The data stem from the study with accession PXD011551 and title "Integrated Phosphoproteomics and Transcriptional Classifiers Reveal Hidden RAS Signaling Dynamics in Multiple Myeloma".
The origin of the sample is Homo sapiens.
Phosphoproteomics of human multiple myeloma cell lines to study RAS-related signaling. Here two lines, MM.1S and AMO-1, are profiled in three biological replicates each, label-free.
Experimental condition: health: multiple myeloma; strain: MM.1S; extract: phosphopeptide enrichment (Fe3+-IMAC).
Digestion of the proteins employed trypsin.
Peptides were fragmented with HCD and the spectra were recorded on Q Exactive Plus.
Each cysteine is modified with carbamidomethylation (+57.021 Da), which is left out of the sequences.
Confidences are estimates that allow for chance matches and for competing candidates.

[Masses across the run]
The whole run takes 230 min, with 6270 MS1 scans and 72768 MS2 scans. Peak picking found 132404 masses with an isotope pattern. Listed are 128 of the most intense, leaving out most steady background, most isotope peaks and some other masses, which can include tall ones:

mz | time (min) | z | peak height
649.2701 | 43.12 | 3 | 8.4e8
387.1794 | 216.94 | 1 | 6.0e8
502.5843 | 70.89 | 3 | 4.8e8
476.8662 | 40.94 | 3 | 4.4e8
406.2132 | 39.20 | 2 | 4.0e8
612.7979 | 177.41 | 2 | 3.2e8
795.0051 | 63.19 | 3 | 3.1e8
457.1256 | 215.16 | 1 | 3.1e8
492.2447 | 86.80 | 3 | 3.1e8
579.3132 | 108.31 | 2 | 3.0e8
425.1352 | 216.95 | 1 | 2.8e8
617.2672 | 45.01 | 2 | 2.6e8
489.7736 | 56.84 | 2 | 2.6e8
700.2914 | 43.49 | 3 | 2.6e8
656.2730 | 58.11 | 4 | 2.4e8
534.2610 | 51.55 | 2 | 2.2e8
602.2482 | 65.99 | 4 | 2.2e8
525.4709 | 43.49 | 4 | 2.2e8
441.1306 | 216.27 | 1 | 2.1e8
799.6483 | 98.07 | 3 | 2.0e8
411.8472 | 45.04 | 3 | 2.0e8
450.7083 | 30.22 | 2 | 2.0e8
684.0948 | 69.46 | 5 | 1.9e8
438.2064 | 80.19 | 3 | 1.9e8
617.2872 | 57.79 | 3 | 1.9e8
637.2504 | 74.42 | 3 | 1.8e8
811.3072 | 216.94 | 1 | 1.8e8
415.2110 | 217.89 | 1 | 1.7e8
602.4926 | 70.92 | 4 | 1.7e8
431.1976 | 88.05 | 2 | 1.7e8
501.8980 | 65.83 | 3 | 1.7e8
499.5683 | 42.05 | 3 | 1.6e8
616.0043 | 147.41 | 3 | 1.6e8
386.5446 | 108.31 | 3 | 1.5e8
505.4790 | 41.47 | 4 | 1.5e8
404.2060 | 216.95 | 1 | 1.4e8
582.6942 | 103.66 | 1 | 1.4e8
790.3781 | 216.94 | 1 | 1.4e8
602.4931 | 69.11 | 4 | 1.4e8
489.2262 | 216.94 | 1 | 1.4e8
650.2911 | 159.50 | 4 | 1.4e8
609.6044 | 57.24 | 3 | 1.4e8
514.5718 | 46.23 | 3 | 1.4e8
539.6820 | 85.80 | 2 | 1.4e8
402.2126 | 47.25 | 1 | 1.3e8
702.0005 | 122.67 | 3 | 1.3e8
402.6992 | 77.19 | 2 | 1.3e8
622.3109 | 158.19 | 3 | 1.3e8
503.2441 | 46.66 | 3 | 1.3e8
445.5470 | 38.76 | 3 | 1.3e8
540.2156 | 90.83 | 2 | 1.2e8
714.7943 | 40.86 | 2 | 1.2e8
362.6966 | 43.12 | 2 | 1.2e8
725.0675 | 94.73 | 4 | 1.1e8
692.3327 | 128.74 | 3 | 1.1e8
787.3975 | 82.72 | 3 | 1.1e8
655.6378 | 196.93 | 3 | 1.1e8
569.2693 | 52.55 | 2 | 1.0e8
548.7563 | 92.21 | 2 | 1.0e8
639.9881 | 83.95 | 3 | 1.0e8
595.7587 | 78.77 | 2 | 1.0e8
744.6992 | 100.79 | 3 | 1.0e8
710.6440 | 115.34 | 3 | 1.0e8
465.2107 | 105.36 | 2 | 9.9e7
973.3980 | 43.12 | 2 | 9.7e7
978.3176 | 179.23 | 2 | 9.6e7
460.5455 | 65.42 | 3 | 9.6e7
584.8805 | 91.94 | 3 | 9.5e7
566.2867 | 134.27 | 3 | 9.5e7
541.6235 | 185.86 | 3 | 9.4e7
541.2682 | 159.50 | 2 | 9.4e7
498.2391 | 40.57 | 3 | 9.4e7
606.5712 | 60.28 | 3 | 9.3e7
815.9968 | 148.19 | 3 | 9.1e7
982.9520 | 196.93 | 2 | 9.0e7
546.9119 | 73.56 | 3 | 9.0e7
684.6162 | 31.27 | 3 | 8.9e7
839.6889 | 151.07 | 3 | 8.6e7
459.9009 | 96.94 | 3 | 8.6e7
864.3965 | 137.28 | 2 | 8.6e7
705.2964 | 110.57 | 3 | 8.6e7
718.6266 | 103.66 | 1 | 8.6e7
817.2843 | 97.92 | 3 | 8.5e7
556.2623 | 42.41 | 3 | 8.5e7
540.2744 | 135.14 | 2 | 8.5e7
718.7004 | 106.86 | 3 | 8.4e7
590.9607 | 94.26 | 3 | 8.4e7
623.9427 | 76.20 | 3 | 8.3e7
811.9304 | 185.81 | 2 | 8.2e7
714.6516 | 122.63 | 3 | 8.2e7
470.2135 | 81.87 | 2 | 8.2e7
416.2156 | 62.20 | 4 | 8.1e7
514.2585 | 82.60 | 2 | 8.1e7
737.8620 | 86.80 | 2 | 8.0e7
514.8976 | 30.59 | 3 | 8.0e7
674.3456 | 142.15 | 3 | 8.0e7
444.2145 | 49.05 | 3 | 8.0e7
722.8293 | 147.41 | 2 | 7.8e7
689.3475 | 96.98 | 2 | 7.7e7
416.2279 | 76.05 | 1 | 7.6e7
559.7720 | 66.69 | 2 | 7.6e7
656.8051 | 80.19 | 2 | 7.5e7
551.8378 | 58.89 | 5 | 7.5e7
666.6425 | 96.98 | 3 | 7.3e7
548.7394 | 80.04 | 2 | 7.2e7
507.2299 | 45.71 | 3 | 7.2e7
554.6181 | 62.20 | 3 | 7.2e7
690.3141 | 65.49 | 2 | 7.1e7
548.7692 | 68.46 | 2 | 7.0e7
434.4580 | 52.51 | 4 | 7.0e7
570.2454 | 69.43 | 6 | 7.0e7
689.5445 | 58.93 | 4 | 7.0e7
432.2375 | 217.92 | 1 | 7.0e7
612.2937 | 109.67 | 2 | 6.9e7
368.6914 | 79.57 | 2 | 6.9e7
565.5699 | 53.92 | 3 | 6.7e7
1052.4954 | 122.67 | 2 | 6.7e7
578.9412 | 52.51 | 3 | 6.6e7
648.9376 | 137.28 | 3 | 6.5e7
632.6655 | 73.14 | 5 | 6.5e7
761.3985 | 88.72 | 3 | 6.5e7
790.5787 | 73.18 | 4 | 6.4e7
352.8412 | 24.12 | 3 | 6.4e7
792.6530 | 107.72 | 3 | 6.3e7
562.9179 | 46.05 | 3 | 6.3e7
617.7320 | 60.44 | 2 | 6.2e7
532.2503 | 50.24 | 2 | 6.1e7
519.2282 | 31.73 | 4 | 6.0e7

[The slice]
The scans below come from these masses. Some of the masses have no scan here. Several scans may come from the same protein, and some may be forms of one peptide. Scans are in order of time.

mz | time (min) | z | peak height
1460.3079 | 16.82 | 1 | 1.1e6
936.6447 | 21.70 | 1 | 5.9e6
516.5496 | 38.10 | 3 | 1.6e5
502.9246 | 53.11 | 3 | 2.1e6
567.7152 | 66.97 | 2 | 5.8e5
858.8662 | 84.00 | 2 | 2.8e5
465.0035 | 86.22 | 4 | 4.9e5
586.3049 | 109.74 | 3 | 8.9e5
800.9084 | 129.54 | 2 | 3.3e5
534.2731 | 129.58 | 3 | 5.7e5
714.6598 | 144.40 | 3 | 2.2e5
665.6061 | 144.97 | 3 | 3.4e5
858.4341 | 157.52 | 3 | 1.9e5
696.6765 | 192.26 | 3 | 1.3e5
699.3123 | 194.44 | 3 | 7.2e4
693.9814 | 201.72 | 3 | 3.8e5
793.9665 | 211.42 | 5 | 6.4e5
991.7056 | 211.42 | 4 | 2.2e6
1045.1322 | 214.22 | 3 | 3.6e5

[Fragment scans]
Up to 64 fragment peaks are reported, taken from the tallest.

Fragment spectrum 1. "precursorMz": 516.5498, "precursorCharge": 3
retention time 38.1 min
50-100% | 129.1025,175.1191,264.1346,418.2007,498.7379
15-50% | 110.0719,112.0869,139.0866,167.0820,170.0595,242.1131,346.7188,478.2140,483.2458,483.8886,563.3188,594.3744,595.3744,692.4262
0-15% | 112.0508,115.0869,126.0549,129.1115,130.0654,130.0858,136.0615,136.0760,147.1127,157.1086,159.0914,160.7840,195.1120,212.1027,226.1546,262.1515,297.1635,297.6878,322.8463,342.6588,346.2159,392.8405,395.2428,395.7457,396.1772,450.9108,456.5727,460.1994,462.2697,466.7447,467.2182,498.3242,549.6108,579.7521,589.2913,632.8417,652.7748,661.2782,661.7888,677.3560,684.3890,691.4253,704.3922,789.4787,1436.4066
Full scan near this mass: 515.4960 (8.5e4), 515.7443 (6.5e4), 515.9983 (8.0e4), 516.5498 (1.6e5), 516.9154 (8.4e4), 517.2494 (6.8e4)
Best match: KYS[+79.9663]CDHNTSLSR, probability 85% or KY[+79.9663]SCDHNTSLSR, probability 10%
Localization is not certain.
Fragments explained for the first candidate:
| m/z | ion |
|---|---|
| 175.1191 | y1+ |
| 110.0719 | imm H |
| 483.8886 | parent-H3PO4+++ |
| 563.3188 | y5+ |
| 112.0869 | imm R-NH3 |
| 262.1515 | y2+ |
| 661.2782 | y11-H3PO4++ |
| 579.7521 | y10-H3PO4++ |
| 136.0760 | imm Y |
| 677.3560 | y6+ |
| 157.1086 | y1-H2O+ |
| 462.2697 | y4+ |

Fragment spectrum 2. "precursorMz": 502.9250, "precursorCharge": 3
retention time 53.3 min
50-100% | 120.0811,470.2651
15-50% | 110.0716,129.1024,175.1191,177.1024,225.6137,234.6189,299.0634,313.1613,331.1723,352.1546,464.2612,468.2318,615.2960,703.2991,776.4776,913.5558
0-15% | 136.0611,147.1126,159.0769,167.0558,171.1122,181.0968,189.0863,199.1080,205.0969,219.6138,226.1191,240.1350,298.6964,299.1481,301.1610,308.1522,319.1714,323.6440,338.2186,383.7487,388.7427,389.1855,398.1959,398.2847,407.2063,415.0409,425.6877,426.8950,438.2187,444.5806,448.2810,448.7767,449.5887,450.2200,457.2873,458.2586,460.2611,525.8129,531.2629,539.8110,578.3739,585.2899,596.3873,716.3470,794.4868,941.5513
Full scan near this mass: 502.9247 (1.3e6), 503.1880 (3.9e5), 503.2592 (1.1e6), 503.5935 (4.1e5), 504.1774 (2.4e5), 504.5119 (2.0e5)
Best match: LKRPTPTFHS[+79.9663]SR, probability 55% or LKRPTPTFHSS[+79.9663]R, probability 45%
Localization is not certain.
Fragments explained for the first candidate:
| m/z | ion |
|---|---|
| 470.2651 | parent-H3PO4+++ |
| 120.0811 | imm F |
| 110.0716 | imm H |
| 234.6189 | y4-H3PO4++ |
| 468.2318 | y4-H3PO4+ |
| 331.1723 | y3-H3PO4+ |
| 615.2960 | y5-H3PO4+ |
| 776.4776 | b7-H2O+ |
| 175.1191 | y1+ |
| 913.5558 | a8+ |
| 941.5513 | b8+ |
| 308.1522 | y5-H3PO4++ |
| 596.3873 | b5+ |
| 388.7427 | b7-H2O++ |
| 338.2186 | b6-H2O++ |
| 716.3470 | y6-H3PO4+ |
| 578.3739 | b5-H2O+ |
| 398.2847 | b3+ |
| 539.8110 | b9++ |
| 171.1122 | internal PT-CO |
| 794.4868 | b7+ |
| 181.0968 | internal PT-H2O |
| 199.1080 | internal PT |
| 407.2063 | y7-H3PO4++ |
| 298.6964 | b5++ |

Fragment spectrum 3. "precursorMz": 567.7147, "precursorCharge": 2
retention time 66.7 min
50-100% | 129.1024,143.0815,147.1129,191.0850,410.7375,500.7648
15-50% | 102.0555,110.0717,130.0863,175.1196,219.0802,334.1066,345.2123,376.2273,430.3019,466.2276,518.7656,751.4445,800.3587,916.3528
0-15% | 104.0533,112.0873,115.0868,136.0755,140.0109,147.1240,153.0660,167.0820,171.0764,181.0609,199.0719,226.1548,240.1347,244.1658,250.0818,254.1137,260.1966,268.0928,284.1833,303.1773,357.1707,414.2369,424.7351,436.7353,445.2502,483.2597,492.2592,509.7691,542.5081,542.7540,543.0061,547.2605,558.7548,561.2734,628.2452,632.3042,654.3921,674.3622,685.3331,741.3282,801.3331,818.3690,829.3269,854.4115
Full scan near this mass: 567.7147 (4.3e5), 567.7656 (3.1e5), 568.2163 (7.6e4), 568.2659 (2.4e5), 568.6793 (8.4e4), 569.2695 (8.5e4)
Best match: SMDAMSS[+79.9663]PTK, probability 90% or SMDAMS[+79.9663]SPTK, probability 10%
Localization is not certain.
Fragments explained for the first candidate:
| m/z | ion |
|---|---|
| 129.1024 | y1-H2O+ |
| 147.1129 | y1+ |
| 191.0850 | a2+ |
| 130.0863 | y1-NH3+ |
| 334.1066 | b3+ |
| 219.0802 | b2+ |
| 345.2123 | y3+ |
| 916.3528 | y8+ |
| 818.3690 | y8-H3PO4+ |
| 801.3331 | y7+ |
| 104.0533 | imm M |
| 632.3042 | y6-H3PO4+ |
| 414.2369 | y4-H3PO4+ |

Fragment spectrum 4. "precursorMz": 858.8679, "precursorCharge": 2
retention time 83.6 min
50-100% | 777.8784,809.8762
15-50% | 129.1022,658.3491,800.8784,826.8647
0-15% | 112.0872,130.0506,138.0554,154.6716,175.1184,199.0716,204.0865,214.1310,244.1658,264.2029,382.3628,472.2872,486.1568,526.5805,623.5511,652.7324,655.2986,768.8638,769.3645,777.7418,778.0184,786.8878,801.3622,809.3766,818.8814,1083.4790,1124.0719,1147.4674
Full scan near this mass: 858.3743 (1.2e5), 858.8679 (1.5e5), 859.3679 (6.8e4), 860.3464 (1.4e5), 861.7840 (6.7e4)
Best match: RGSLEM[+15.9949]SS[+79.9663]DGEPLSR, probability 35% or RGSLEM[+15.9949]S[+79.9663]SDGEPLSR, probability 30% or RGS[+79.9663]LEM[+15.9949]SSDGEPLSR, probability 20%
Localization is not certain.
Fragments explained for the first candidate:
| m/z | ion |
|---|---|
| 809.8762 | parent-H3PO4++ |
| 826.8647 | parent-CH4SO++ |
| 658.3491 | y6+ |
| 472.2872 | y4+ |
| 175.1184 | y1+ |
| 1147.4674 | b11-H3PO4+ |
| 112.0872 | imm R-NH3 |
| 214.1310 | b2+ |

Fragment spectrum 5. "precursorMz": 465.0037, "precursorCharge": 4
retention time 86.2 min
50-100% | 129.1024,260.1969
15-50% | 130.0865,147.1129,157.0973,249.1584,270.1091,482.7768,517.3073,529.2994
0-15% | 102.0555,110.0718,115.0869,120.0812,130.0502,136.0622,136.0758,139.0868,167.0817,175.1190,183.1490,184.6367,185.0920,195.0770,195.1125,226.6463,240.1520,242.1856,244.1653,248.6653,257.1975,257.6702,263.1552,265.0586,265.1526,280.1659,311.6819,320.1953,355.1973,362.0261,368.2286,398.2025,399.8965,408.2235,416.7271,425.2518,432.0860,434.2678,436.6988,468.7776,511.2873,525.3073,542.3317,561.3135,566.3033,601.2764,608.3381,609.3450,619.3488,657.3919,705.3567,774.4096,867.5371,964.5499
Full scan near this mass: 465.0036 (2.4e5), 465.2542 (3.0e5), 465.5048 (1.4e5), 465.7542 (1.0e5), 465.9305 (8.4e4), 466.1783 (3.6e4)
Best match: KKGVEPSPS[+79.9663]PIKPGDIK, probability 98%
Peaks accounted for:
| m/z | ion |
|---|---|
| 129.1024 | b2++ |
| 260.1969 | y2+ |
| 147.1129 | y1+ |
| 529.2994 | y5+ |
| 517.3073 | y10-H3PO4++ |
| 270.1091 | internal PGD |
| 157.0973 | internal GV |
| 130.0865 | y1-NH3+ |
| 185.0920 | internal PS |
| 167.0817 | internal PS-H2O |
| 311.6819 | b6-NH3++ |
| 542.3317 | b5+ |
| 398.2025 | internal KPGD |
| 242.1856 | y2-H2O+ |
| 102.0555 | imm E |
| 468.7776 | y9-H3PO4++ |
| 525.3073 | b5-NH3+ |
| 867.5371 | y8+ |
| 355.1973 | b7-NH3++ |
| 609.3450 | y12-H3PO4++ |
| 434.2678 | y8++ |
| 511.2873 | y5-H2O+ |
| 257.1975 | b2+ |
| 265.0586 | internal PS[+79.9663] |
| 608.3381 | internal PIKPGD |
| 657.3919 | y6+ |
| 320.1953 | b6++ |
| 265.1526 | y5++ |
| 263.1552 | b5-NH3++ |

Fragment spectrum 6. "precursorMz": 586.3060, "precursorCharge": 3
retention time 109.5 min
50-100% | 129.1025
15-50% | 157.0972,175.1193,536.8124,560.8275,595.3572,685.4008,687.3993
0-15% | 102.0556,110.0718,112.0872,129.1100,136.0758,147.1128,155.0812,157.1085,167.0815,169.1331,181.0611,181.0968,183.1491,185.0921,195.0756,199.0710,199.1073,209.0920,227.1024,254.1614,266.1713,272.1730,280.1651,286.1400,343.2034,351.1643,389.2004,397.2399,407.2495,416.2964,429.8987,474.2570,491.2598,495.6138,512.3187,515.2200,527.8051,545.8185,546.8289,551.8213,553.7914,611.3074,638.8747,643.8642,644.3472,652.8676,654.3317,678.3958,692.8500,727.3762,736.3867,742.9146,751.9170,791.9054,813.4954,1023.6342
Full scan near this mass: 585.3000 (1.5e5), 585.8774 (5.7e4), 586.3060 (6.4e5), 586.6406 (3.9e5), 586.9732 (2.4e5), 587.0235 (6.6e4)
Best match: GVEPSPS[+79.9663]PIKPGDIKR, probability 99%
Peaks accounted for:
| m/z | ion |
|---|---|
| 129.1025 | a2+ |
| 157.0972 | b2+ |
| 687.3993 | y13-H3PO4++ |
| 685.4008 | y6+ |
| 595.3572 | y11-H3PO4++ |
| 175.1193 | y1+ |
| 742.9146 | b15-H3PO4++ |
| 102.0556 | imm E |
| 644.3472 | y11++ |
| 512.3187 | y9++ |
| 736.3867 | y13++ |
| 416.2964 | y3+ |
| 343.2034 | y6++ |
| 1023.6342 | y9+ |
| 185.0921 | internal PS |
| 638.8747 | y12-H3PO4++ |
| 546.8289 | y10-H3PO4++ |
| 813.4954 | y7+ |
| 167.0815 | internal PS-H2O |
| 199.1073 | internal EP-CO |
| 491.2598 | y13+++ |
| 407.2495 | y7++ |
| 227.1024 | internal EP |
| 727.3762 | y13-H2O++ |
| 286.1400 | b3+ |
| 751.9170 | y14-H3PO4++ |
| 209.0920 | internal EP-H2O |
| 791.9054 | b15++ |
| 112.0872 | imm R-NH3 |
| 155.0812 | internal PG |
| 157.1085 | y1-H2O+ |

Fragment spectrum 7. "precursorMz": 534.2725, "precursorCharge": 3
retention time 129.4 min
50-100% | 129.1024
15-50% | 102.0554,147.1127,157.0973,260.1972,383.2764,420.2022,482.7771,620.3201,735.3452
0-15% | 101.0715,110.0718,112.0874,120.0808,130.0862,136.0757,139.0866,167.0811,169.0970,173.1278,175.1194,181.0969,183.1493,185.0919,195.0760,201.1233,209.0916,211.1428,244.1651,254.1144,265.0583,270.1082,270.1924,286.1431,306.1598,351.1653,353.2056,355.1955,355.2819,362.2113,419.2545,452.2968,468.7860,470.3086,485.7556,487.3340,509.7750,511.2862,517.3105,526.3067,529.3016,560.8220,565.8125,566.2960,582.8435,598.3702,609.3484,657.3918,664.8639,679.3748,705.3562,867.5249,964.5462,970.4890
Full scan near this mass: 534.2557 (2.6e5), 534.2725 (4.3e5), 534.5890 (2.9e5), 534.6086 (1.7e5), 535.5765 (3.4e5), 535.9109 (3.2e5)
Relative to scan 6, this peptide measures about 156.10 Da lighter. Recurring here: scan 6's b2+ and b3+. Moved by the same mass, divided by the ion's charge: scan 6's y3+ to 260.1972 (y2+ here), y6+ to 529.3016 (y5+ here), y7+ to 657.3918 (y6+ here), y9+ to 867.5249 (y8+ here), y11++ to 566.2960 (y10++ here).
Best match: GVEPSPS[+79.9663]PIKPGDIK, probability 95%
Peaks accounted for:
| m/z | ion |
|---|---|
| 129.1024 | a2+ |
| 157.0973 | b2+ |
| 260.1972 | y2+ |
| 147.1127 | y1+ |
| 102.0554 | imm E |
| 529.3016 | y5+ |
| 517.3105 | y10-H3PO4++ |
| 185.0919 | internal PS |
| 468.7860 | y9-H3PO4++ |
| 130.0862 | y1-NH3+ |
| 167.0811 | internal PS-H2O |
| 566.2960 | y10++ |
| 183.1493 | internal PI-CO |
| 657.3918 | y6+ |
| 867.5249 | y8+ |
| 560.8220 | y11-H3PO4++ |
| 270.1082 | internal PGD |
| 609.3484 | y12-H3PO4++ |
| 265.0583 | internal PS[+79.9663] |
| 511.2862 | y5-H2O+ |
| 211.1428 | internal PI |
| 139.0866 | b2-H2O+ |
| 286.1431 | b3+ |

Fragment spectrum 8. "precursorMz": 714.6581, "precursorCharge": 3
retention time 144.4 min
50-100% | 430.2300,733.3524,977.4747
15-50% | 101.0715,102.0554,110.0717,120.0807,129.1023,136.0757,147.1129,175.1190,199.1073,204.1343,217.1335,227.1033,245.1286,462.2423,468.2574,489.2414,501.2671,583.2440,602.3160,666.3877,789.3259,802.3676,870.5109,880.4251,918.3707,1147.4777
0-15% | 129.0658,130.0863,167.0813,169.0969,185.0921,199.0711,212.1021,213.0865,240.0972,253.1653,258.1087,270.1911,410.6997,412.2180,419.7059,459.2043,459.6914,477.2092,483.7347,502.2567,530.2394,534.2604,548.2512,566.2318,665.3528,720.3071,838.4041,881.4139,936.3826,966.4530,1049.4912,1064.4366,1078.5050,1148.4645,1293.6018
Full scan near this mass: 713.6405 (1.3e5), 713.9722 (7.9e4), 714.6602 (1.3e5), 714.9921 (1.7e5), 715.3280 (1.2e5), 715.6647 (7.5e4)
Best match: LRES[+79.9663]PGSEQTPFMTAPEGK, probability 99%
Peaks accounted for:
| m/z | ion |
|---|---|
| 430.2300 | y4+ |
| 977.4747 | y9+ |
| 733.3524 | y7+ |
| 489.2414 | y9++ |
| 217.1335 | internal PF-CO |
| 129.1023 | y1-H2O+ |
| 468.2574 | b4-H3PO4+ |
| 204.1343 | y2+ |
| 602.3160 | y6+ |
| 245.1286 | internal PF |
| 501.2671 | y5+ |
| 880.4251 | y8+ |
| 102.0554 | imm E |
| 789.3259 | b7-H2O+ |
| 1147.4777 | b10-H2O+ |
| 147.1129 | y1+ |
| 101.0715 | imm Q |
| 120.0807 | imm F |
| 583.2440 | b10++ |
| 227.1033 | internal PE |
| 918.3707 | b8-H2O+ |
| 199.1073 | internal TP |
| 534.2604 | b10-H3PO4++ |
| 1064.4366 | b9+ |
| 936.3826 | b8+ |
| 566.2318 | b4+ |
| 838.4041 | b8-H3PO4+ |
| 253.1653 | b2-NH3+ |
| 483.7347 | b9-H3PO4++ |
| 130.0863 | y1-NH3+ |
| 720.3071 | b6+ |
| 412.2180 | y4-H2O+ |
| 1148.4645 | b10-NH3+ |
| 548.2512 | internal PFMTA |
| 240.0972 | internal EQ-H2O |
| 270.1911 | b2+ |
| 169.0969 | internal AP |
| 258.1087 | internal EQ |
| 966.4530 | b9-H3PO4+ |
| 459.6914 | b8-H2O++ |
| 419.7059 | b8-H3PO4++ |

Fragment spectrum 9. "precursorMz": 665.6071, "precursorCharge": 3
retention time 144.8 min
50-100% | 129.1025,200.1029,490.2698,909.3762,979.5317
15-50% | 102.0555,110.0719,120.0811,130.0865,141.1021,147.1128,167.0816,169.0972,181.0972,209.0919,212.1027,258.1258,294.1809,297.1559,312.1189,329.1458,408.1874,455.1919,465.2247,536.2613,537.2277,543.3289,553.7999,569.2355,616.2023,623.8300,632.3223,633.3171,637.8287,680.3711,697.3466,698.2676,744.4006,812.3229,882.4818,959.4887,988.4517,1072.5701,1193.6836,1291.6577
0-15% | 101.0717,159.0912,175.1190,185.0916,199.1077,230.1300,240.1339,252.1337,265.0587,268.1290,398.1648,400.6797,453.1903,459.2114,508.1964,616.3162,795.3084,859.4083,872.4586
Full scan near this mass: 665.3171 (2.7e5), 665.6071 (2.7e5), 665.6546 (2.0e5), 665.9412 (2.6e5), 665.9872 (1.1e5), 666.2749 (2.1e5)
Best match: APFHT[+79.9663]PPEEPNECDFK, probability 99%
Peaks accounted for:
| m/z | ion |
|---|---|
| 909.3762 | y7+ |
| 129.1025 | y1-H2O+ |
| 294.1809 | y2+ |
| 147.1128 | y1+ |
| 536.2613 | b5-H3PO4+ |
| 455.1919 | y7++ |
| 169.0972 | b2+ |
| 141.1021 | a2+ |
| 812.3229 | y6+ |
| 110.0719 | imm H |
| 616.2023 | internal PNECD |
| 130.0865 | y1-NH3+ |
| 102.0555 | imm E |
| 120.0811 | imm F |
| 988.4517 | b9-H3PO4+ |
| 633.3171 | b6-H3PO4+ |
| 569.2355 | y4+ |
| 859.4083 | b8-H3PO4+ |

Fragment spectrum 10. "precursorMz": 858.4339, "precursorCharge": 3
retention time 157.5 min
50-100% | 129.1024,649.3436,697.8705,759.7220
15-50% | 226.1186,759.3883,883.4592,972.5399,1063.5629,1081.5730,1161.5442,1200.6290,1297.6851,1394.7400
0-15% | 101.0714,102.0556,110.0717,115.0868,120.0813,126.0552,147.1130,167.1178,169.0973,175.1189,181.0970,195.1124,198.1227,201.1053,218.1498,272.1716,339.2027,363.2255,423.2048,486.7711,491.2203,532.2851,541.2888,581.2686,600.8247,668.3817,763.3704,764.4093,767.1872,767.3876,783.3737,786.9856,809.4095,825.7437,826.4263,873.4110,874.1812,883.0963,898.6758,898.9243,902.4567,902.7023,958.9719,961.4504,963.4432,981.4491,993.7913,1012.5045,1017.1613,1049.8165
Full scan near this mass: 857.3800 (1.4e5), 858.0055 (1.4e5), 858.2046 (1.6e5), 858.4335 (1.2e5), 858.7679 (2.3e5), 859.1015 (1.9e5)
Best match: S[+79.9663]GGRKSLSQPTPPPMPILSQSEAK, probability 70% or SGGRKS[+79.9663]LSQPTPPPMPILSQSEAK, probability 15% or something unlisted, probability 15%
Localization is not certain.
Fragments explained for the first candidate:
| m/z | ion |
|---|---|
| 697.8705 | y13++ |
| 129.1024 | y1-H2O+ |
| 649.3436 | y12++ |
| 972.5399 | y9+ |
| 1200.6290 | y11+ |
| 1161.5442 | b11-H2O+ |
| 1297.6851 | y12+ |
| 1394.7400 | y13+ |
| 1081.5730 | b11-H3PO4+ |
| 101.0714 | imm Q |
| 541.2888 | b11-H3PO4++ |
| 981.4491 | b9+ |
| 581.2686 | b11-H2O++ |
| 147.1130 | y1+ |
| 218.1498 | y2+ |
| 423.2048 | internal PPPM |
| 102.0556 | imm E |
| 668.3817 | b7-H3PO4+ |
| 486.7711 | y9++ |
| 963.4432 | b9-H2O+ |
| 600.8247 | y11++ |

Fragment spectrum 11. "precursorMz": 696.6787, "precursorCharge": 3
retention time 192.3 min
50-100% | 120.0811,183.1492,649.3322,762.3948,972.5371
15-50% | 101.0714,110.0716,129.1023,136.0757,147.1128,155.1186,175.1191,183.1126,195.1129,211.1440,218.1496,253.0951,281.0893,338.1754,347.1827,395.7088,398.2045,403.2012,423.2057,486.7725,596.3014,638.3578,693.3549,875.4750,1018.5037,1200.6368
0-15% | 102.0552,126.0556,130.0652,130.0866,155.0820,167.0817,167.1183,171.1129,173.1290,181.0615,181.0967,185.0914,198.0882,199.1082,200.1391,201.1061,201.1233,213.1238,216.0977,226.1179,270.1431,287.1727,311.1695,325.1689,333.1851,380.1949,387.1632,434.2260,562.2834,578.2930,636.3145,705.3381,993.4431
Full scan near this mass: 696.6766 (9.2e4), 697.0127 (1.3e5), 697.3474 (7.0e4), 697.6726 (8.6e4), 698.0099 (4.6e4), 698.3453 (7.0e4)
Best match: S[+79.9663]LSQPTPPPMPILSQSEAK, probability 70% or SLSQPT[+79.9663]PPPMPILSQSEAK, probability 15% or SLS[+79.9663]QPTPPPMPILSQSEAK, probability 10%
Localization is not certain.
Fragments explained for the first candidate:
| m/z | ion |
|---|---|
| 972.5371 | y9+ |
| 762.3948 | y7+ |
| 183.1492 | internal PI-CO |
| 129.1023 | y1-H2O+ |
| 486.7725 | y9++ |
| 423.2057 | internal PPPM |
| 398.2045 | b4-H3PO4+ |
| 211.1440 | internal PI |
| 147.1128 | y1+ |
| 218.1496 | y2+ |
| 183.1126 | b2-H3PO4+ |
| 1200.6368 | y11+ |
| 875.4750 | y8+ |
| 693.3549 | b7-H3PO4+ |
| 281.0893 | b2+ |
| 101.0714 | imm Q |
| 253.0951 | a2+ |
| 596.3014 | b6-H3PO4+ |
| 195.1129 | internal PP |
| 1018.5037 | b10-H3PO4+ |
| 181.0967 | internal PT-H2O |
| 216.0977 | internal SQ |
| 226.1179 | internal QP |
| 102.0552 | imm E |
| 171.1129 | internal PT-CO |
| 199.1082 | internal PT |
| 270.1431 | b3-H3PO4+ |
| 201.1233 | y2-NH3+ |
| 198.0882 | internal SQ-H2O |
| 200.1391 | y2-H2O+ |
| 130.0866 | y1-NH3+ |
| 562.2834 | y5+ |
| 167.1183 | internal PP-CO |
| 434.2260 | y4+ |

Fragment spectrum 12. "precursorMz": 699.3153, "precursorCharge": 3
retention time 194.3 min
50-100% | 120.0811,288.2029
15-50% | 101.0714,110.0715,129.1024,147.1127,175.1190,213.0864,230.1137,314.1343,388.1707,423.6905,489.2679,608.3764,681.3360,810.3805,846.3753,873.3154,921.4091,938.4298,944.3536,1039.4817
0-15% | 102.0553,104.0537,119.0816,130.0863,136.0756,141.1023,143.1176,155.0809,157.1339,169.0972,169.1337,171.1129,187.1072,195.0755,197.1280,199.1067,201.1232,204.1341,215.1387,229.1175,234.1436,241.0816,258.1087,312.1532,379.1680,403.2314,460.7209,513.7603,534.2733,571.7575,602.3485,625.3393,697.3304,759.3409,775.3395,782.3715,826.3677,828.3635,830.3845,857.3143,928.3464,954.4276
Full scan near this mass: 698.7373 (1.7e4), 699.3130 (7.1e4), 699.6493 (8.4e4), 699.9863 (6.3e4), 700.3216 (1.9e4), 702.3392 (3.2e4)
Best match: RM[+15.9949]LS[+79.9663]SSDAITQEFMDLR, probability 40% or RM[+15.9949]LSS[+79.9663]SDAITQEFMDLR, probability 35% or RM[+15.9949]LSSS[+79.9663]DAITQEFMDLR, probability 20%
Localization is not certain.
Fragments explained for the first candidate:
| m/z | ion |
|---|---|
| 288.2029 | y2+ |
| 120.0811 | imm F |
| 1039.4817 | y8+ |
| 810.3805 | y6+ |
| 175.1190 | y1+ |
| 230.1137 | internal TQ |
| 846.3753 | b8-H3PO4+ |
| 944.3536 | b8+ |
| 938.4298 | y7+ |
| 681.3360 | y5+ |
| 873.3154 | b7+ |
| 921.4091 | y7-NH3+ |
| 388.1707 | b7-H3PO4++ |
| 423.6905 | b8-H3PO4++ |
| 101.0714 | imm Q |
| 534.2733 | y4+ |
| 403.2314 | y3+ |
| 215.1387 | internal IT |
| 775.3395 | b7-H3PO4+ |
| 201.1232 | internal DL-CO |
| 102.0553 | imm E |
| 229.1175 | internal DL |
| 104.0537 | imm M |
| 197.1280 | internal IT-H2O |
| 460.7209 | y7-H2O++ |
| 258.1087 | internal QE |

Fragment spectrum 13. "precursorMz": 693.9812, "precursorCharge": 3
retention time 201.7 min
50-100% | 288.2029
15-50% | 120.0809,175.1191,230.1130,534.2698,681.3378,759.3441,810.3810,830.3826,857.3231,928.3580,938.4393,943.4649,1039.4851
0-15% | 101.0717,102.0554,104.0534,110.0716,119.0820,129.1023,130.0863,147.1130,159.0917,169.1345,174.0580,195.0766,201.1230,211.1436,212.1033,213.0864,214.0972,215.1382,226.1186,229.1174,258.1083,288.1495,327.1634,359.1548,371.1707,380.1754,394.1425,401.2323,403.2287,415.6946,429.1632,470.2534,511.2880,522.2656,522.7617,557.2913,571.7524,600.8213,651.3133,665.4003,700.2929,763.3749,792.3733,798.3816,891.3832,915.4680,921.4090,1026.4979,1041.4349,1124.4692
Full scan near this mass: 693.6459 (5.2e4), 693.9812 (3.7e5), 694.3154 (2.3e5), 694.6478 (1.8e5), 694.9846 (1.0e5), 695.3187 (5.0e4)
Best match: RMLS[+79.9663]SSDAITQEFMDLR, probability 60% or RMLSS[+79.9663]SDAITQEFMDLR, probability 25% or RMLSSS[+79.9663]DAITQEFMDLR, probability 10%
Localization is not certain.
Fragments explained for the first candidate:
| m/z | ion |
|---|---|
| 288.2029 | y2+ |
| 830.3826 | b8-H3PO4+ |
| 810.3810 | y6+ |
| 681.3378 | y5+ |
| 1039.4851 | y8+ |
| 928.3580 | b8+ |
| 759.3441 | b7-H3PO4+ |
| 943.4649 | b9-H3PO4+ |
| 857.3231 | b7+ |
| 230.1130 | internal TQ |
| 175.1191 | y1+ |
| 938.4393 | y7+ |
| 534.2698 | y4+ |
| 120.0809 | imm F |
| 1041.4349 | b9+ |
| 522.7617 | b10-H3PO4++ |
| 403.2287 | y3+ |
| 415.6946 | b8-H3PO4++ |
| 101.0717 | imm Q |
| 921.4090 | y7-NH3+ |
| 102.0554 | imm E |
| 470.2534 | b4-H3PO4+ |
| 359.1548 | internal TQE |
| 380.1754 | b7-H3PO4++ |
| 557.2913 | b5-H3PO4+ |
| 104.0534 | imm M |
| 215.1382 | internal IT |
| 212.1033 | internal TQ-H2O |
| 258.1083 | internal QE |
| 700.2929 | b12++ |
| 288.1495 | b2+ |
| 651.3133 | b12-H3PO4++ |
| 201.1230 | b3++ |
| 1124.4692 | b10-H2O+ |
| 229.1174 | internal DL |
| 401.2323 | b3+ |
| 571.7524 | b10++ |
| 394.1425 | internal FMD |
| 429.1632 | b7++ |
| 792.3733 | y6-H2O+ |

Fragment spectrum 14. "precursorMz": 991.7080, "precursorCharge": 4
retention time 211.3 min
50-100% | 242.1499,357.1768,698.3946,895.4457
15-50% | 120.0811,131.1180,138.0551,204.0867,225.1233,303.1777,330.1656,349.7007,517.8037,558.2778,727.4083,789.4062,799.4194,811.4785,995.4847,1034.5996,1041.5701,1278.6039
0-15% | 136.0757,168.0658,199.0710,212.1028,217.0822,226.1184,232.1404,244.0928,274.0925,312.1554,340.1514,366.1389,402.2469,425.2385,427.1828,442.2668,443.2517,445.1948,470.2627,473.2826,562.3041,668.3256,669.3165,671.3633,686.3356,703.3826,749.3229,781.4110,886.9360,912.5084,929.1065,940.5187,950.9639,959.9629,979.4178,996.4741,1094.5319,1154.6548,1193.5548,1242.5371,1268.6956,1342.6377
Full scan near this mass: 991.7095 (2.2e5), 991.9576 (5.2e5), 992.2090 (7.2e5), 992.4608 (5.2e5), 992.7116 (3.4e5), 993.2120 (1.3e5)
Best match: LQDISELLATGAGLS[+79.9663]ES[+79.9663]EAEPDGDHNITELPQAVAGR, probability 60% or LQDISELLAT[+79.9663]GAGLSES[+79.9663]EAEPDGDHNITELPQAVAGR, probability 20% or LQDISELLAT[+79.9663]GAGLS[+79.9663]ESEAEPDGDHNITELPQAVAGR, probability 15%
Localization is not certain.
Fragments explained for the first candidate:
| m/z | ion |
|---|---|
| 698.3946 | y7+ |
| 895.4457 | y17++ |
| 357.1768 | b3+ |
| 242.1499 | b2+ |
| 1041.5701 | y10+ |
| 349.7007 | y7++ |
| 303.1777 | y3+ |
| 330.1656 | internal ISE |
| 811.4785 | y8+ |
| 799.4194 | b7+ |
| 995.4847 | y19++ |
| 225.1233 | b2-NH3+ |
| 789.4062 | y15++ |
| 443.2517 | internal ISEL |
| 470.2627 | b4+ |
| 686.3356 | b6+ |
| 244.0928 | internal QD |
| 703.3826 | y13++ |
| 1242.5371 | y23-H3PO4++ |
| 1268.6956 | y12+ |
| 473.2826 | y5+ |
| 940.5187 | y9+ |
| 442.2668 | a4+ |
| 959.9629 | y18++ |
| 950.9639 | y18-H2O++ |
| 226.1184 | internal PQ |
| 427.1828 | internal EAEP |
| 217.0822 | internal SE |
| 1154.6548 | y11+ |
| 886.9360 | y17-NH3++ |
| 668.3256 | b6-H2O+ |
| 232.1404 | y2+ |
| 445.1948 | internal DISE |
| 402.2469 | y4+ |
| 781.4110 | b7-H2O+ |
| 912.5084 | b8+ |
| 199.0710 | internal SE-H2O |
| 312.1554 | internal ISE-H2O |
| 340.1514 | b3-NH3+ |

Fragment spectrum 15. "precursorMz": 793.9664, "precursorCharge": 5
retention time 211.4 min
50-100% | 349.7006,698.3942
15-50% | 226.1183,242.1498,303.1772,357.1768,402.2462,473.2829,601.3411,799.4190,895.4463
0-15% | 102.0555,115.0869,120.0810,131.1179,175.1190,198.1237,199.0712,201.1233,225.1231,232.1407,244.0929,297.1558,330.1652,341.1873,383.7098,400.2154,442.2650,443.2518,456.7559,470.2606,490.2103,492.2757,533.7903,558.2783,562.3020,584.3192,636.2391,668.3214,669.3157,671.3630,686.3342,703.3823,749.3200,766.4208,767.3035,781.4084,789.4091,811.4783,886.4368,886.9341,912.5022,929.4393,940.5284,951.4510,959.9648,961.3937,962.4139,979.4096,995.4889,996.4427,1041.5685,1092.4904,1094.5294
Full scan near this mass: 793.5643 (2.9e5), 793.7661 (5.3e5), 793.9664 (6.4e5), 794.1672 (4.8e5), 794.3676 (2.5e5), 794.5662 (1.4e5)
Best match: LQDISELLAT[+79.9663]GAGLS[+79.9663]ESEAEPDGDHNITELPQAVAGR selected as M+2, probability 45% or LQDISELLAT[+79.9663]GAGLSES[+79.9663]EAEPDGDHNITELPQAVAGR selected as M+2, probability 35% or LQDISELLATGAGLS[+79.9663]ES[+79.9663]EAEPDGDHNITELPQAVAGR selected as M+2, probability 20%
Localization is not certain.
Fragments explained for the first candidate:
| m/z | ion |
|---|---|
| 349.7006 | y7++ |
| 698.3942 | y7+ |
| 473.2829 | y5+ |
| 895.4463 | y17++ |
| 226.1183 | internal PQ |
| 402.2462 | y4+ |
| 242.1498 | b2+ |
| 357.1768 | b3+ |
| 601.3411 | y6+ |
| 303.1772 | y3+ |
| 799.4190 | b7+ |
| 341.1873 | y7-NH3++ |
| 686.3342 | b6+ |
| 1041.5685 | y10+ |
| 102.0555 | imm E |
| 470.2606 | b4+ |
| 297.1558 | internal PQA |
| 225.1231 | b2-NH3+ |
| 811.4783 | y8+ |
| 330.1652 | internal ISE |
| 951.4510 | y18-NH3++ |
| 781.4084 | b7-H2O+ |
| 232.1407 | y2+ |
| 912.5022 | b8+ |
| 886.9341 | y17-NH3++ |
| 668.3214 | b6-H2O+ |
| 442.2650 | a4+ |
| 201.1233 | internal IS |
| 584.3192 | y6-NH3+ |
| 443.2518 | internal ISEL |
| 244.0929 | internal QD |
| 995.4889 | y19++ |
| 789.4091 | y15++ |
| 940.5284 | y9+ |
| 198.1237 | internal PQ-CO |
| 175.1190 | y1+ |
| 959.9648 | y18++ |
| 703.3823 | y13++ |
| 886.4368 | y17-H2O++ |
| 636.2391 | internal PDGDHN |

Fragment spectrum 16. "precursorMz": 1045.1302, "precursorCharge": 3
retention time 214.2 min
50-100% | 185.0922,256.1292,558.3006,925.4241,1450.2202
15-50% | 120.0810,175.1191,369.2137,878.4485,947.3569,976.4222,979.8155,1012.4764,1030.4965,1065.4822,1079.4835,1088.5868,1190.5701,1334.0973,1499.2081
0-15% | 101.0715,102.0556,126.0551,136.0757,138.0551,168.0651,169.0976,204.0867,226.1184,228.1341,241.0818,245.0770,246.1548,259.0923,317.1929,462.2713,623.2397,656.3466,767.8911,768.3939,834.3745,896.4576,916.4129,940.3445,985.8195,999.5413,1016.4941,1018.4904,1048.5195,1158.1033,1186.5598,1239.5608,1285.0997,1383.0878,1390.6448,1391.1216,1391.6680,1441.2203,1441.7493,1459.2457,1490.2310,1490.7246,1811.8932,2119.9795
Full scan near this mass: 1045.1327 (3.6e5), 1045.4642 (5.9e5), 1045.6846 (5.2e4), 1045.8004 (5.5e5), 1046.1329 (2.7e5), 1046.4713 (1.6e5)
Best match: AAAIT[+79.9663]DMADLEELSRLS[+79.9663]PLPPGS[+79.9663]PGSAAR, probability 75% or AAAIT[+79.9663]DMADLEELS[+79.9663]RLSPLPPGS[+79.9663]PGSAAR, probability 10% or something unlisted, probability 15%
Localization is not certain.
Fragments explained for the first candidate:
| m/z | ion |
|---|---|
| 558.3006 | y6+ |
| 925.4241 | b17-H3PO4++ |
| 878.4485 | y10-H3PO4+ |
| 976.4222 | y10+ |
| 1012.4764 | parent-H3PO4+++ |
| 1088.5868 | y12-H3PO4+ |
| 1190.5701 | y22++ |
| 175.1191 | y1+ |
| 1079.4835 | b19++ |
| 1030.4965 | b19-H3PO4++ |
| 940.3445 | b9+ |
| 1186.5598 | y12+ |
| 623.2397 | b6+ |
| 102.0556 | imm E |
| 1239.5608 | b23-H3PO4++ |
| 317.1929 | y3+ |
| 834.3745 | b15++ |
| 246.1548 | y2+ |
| 1048.5195 | y20-H3PO4++ |
| 462.2713 | internal PLPPG |

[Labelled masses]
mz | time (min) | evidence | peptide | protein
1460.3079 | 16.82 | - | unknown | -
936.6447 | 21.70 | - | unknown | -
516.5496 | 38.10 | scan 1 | KYS[+79.9663]CDHNTSLSR (site uncertain) | MACF1
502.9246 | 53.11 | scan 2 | LKRPTPTFHS[+79.9663]SR (site uncertain) | MACF1
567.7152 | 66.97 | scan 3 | SMDAMSS[+79.9663]PTK (site uncertain) | MACF1
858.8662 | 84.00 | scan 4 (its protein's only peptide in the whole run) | RGSLEM[+15.9949]SS[+79.9663]DGEPLSR (site uncertain) | AEBP2 (rests on one peptide)
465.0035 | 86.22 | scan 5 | KKGVEPSPS[+79.9663]PIKPGDIK | UFD1
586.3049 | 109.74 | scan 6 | GVEPSPS[+79.9663]PIKPGDIKR | UFD1
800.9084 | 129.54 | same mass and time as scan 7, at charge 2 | GVEPSPS[+79.9663]PIKPGDIK | UFD1
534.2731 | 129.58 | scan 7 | GVEPSPS[+79.9663]PIKPGDIK | UFD1
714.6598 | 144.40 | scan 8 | LRES[+79.9663]PGSEQTPFMTAPEGK | MACF1
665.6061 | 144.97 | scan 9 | APFHT[+79.9663]PPEEPNECDFK | DBF4
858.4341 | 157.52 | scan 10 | S[+79.9663]GGRKSLSQPTPPPMPILSQSEAK (site uncertain) | MACF1
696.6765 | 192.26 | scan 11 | S[+79.9663]LSQPTPPPMPILSQSEAK (site uncertain) | MACF1
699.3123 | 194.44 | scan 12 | RM[+15.9949]LS[+79.9663]SSDAITQEFMDLR (site uncertain) | MACF1
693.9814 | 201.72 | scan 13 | RMLS[+79.9663]SSDAITQEFMDLR (site uncertain) | MACF1
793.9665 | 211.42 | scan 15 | LQDISELLAT[+79.9663]GAGLS[+79.9663]ESEAEPDGDHNITELPQAVAGR selected as M+2 (site uncertain) | PPAN
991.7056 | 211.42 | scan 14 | LQDISELLATGAGLS[+79.9663]ES[+79.9663]EAEPDGDHNITELPQAVAGR (site uncertain) | PPAN
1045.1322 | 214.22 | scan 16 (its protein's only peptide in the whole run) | AAAIT[+79.9663]DMADLEELSRLS[+79.9663]PLPPGS[+79.9663]PGSAAR (site uncertain) | AEBP2 (rests on one peptide)

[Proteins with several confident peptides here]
- Scans 1, 2, 3, 8, 10, 11, 12 and 13: 7 peptides of Microtubule-actin cross-linking factor 1, isoforms 1/2/3/4/5 (MACF1, Q9UPN3). These scans cover residues 812-823, 1373-1389, 3328-3346, 4490-4499, 6962-6985 and 7269-7280 of its 7388 residues.
- Scans 4 and 16: 2 peptides of Zinc finger protein AEBP2 (AEBP2, Q6ZN18). These scans cover residues 2-30 and 204-218 of its 517 residues.
- Scans 5, 6 and 7: 3 peptides of Ubiquitin recognition factor in ER-associated degradation protein 1 (UFD1, Q92890). These scans cover residues 239-256 of its 307 residues.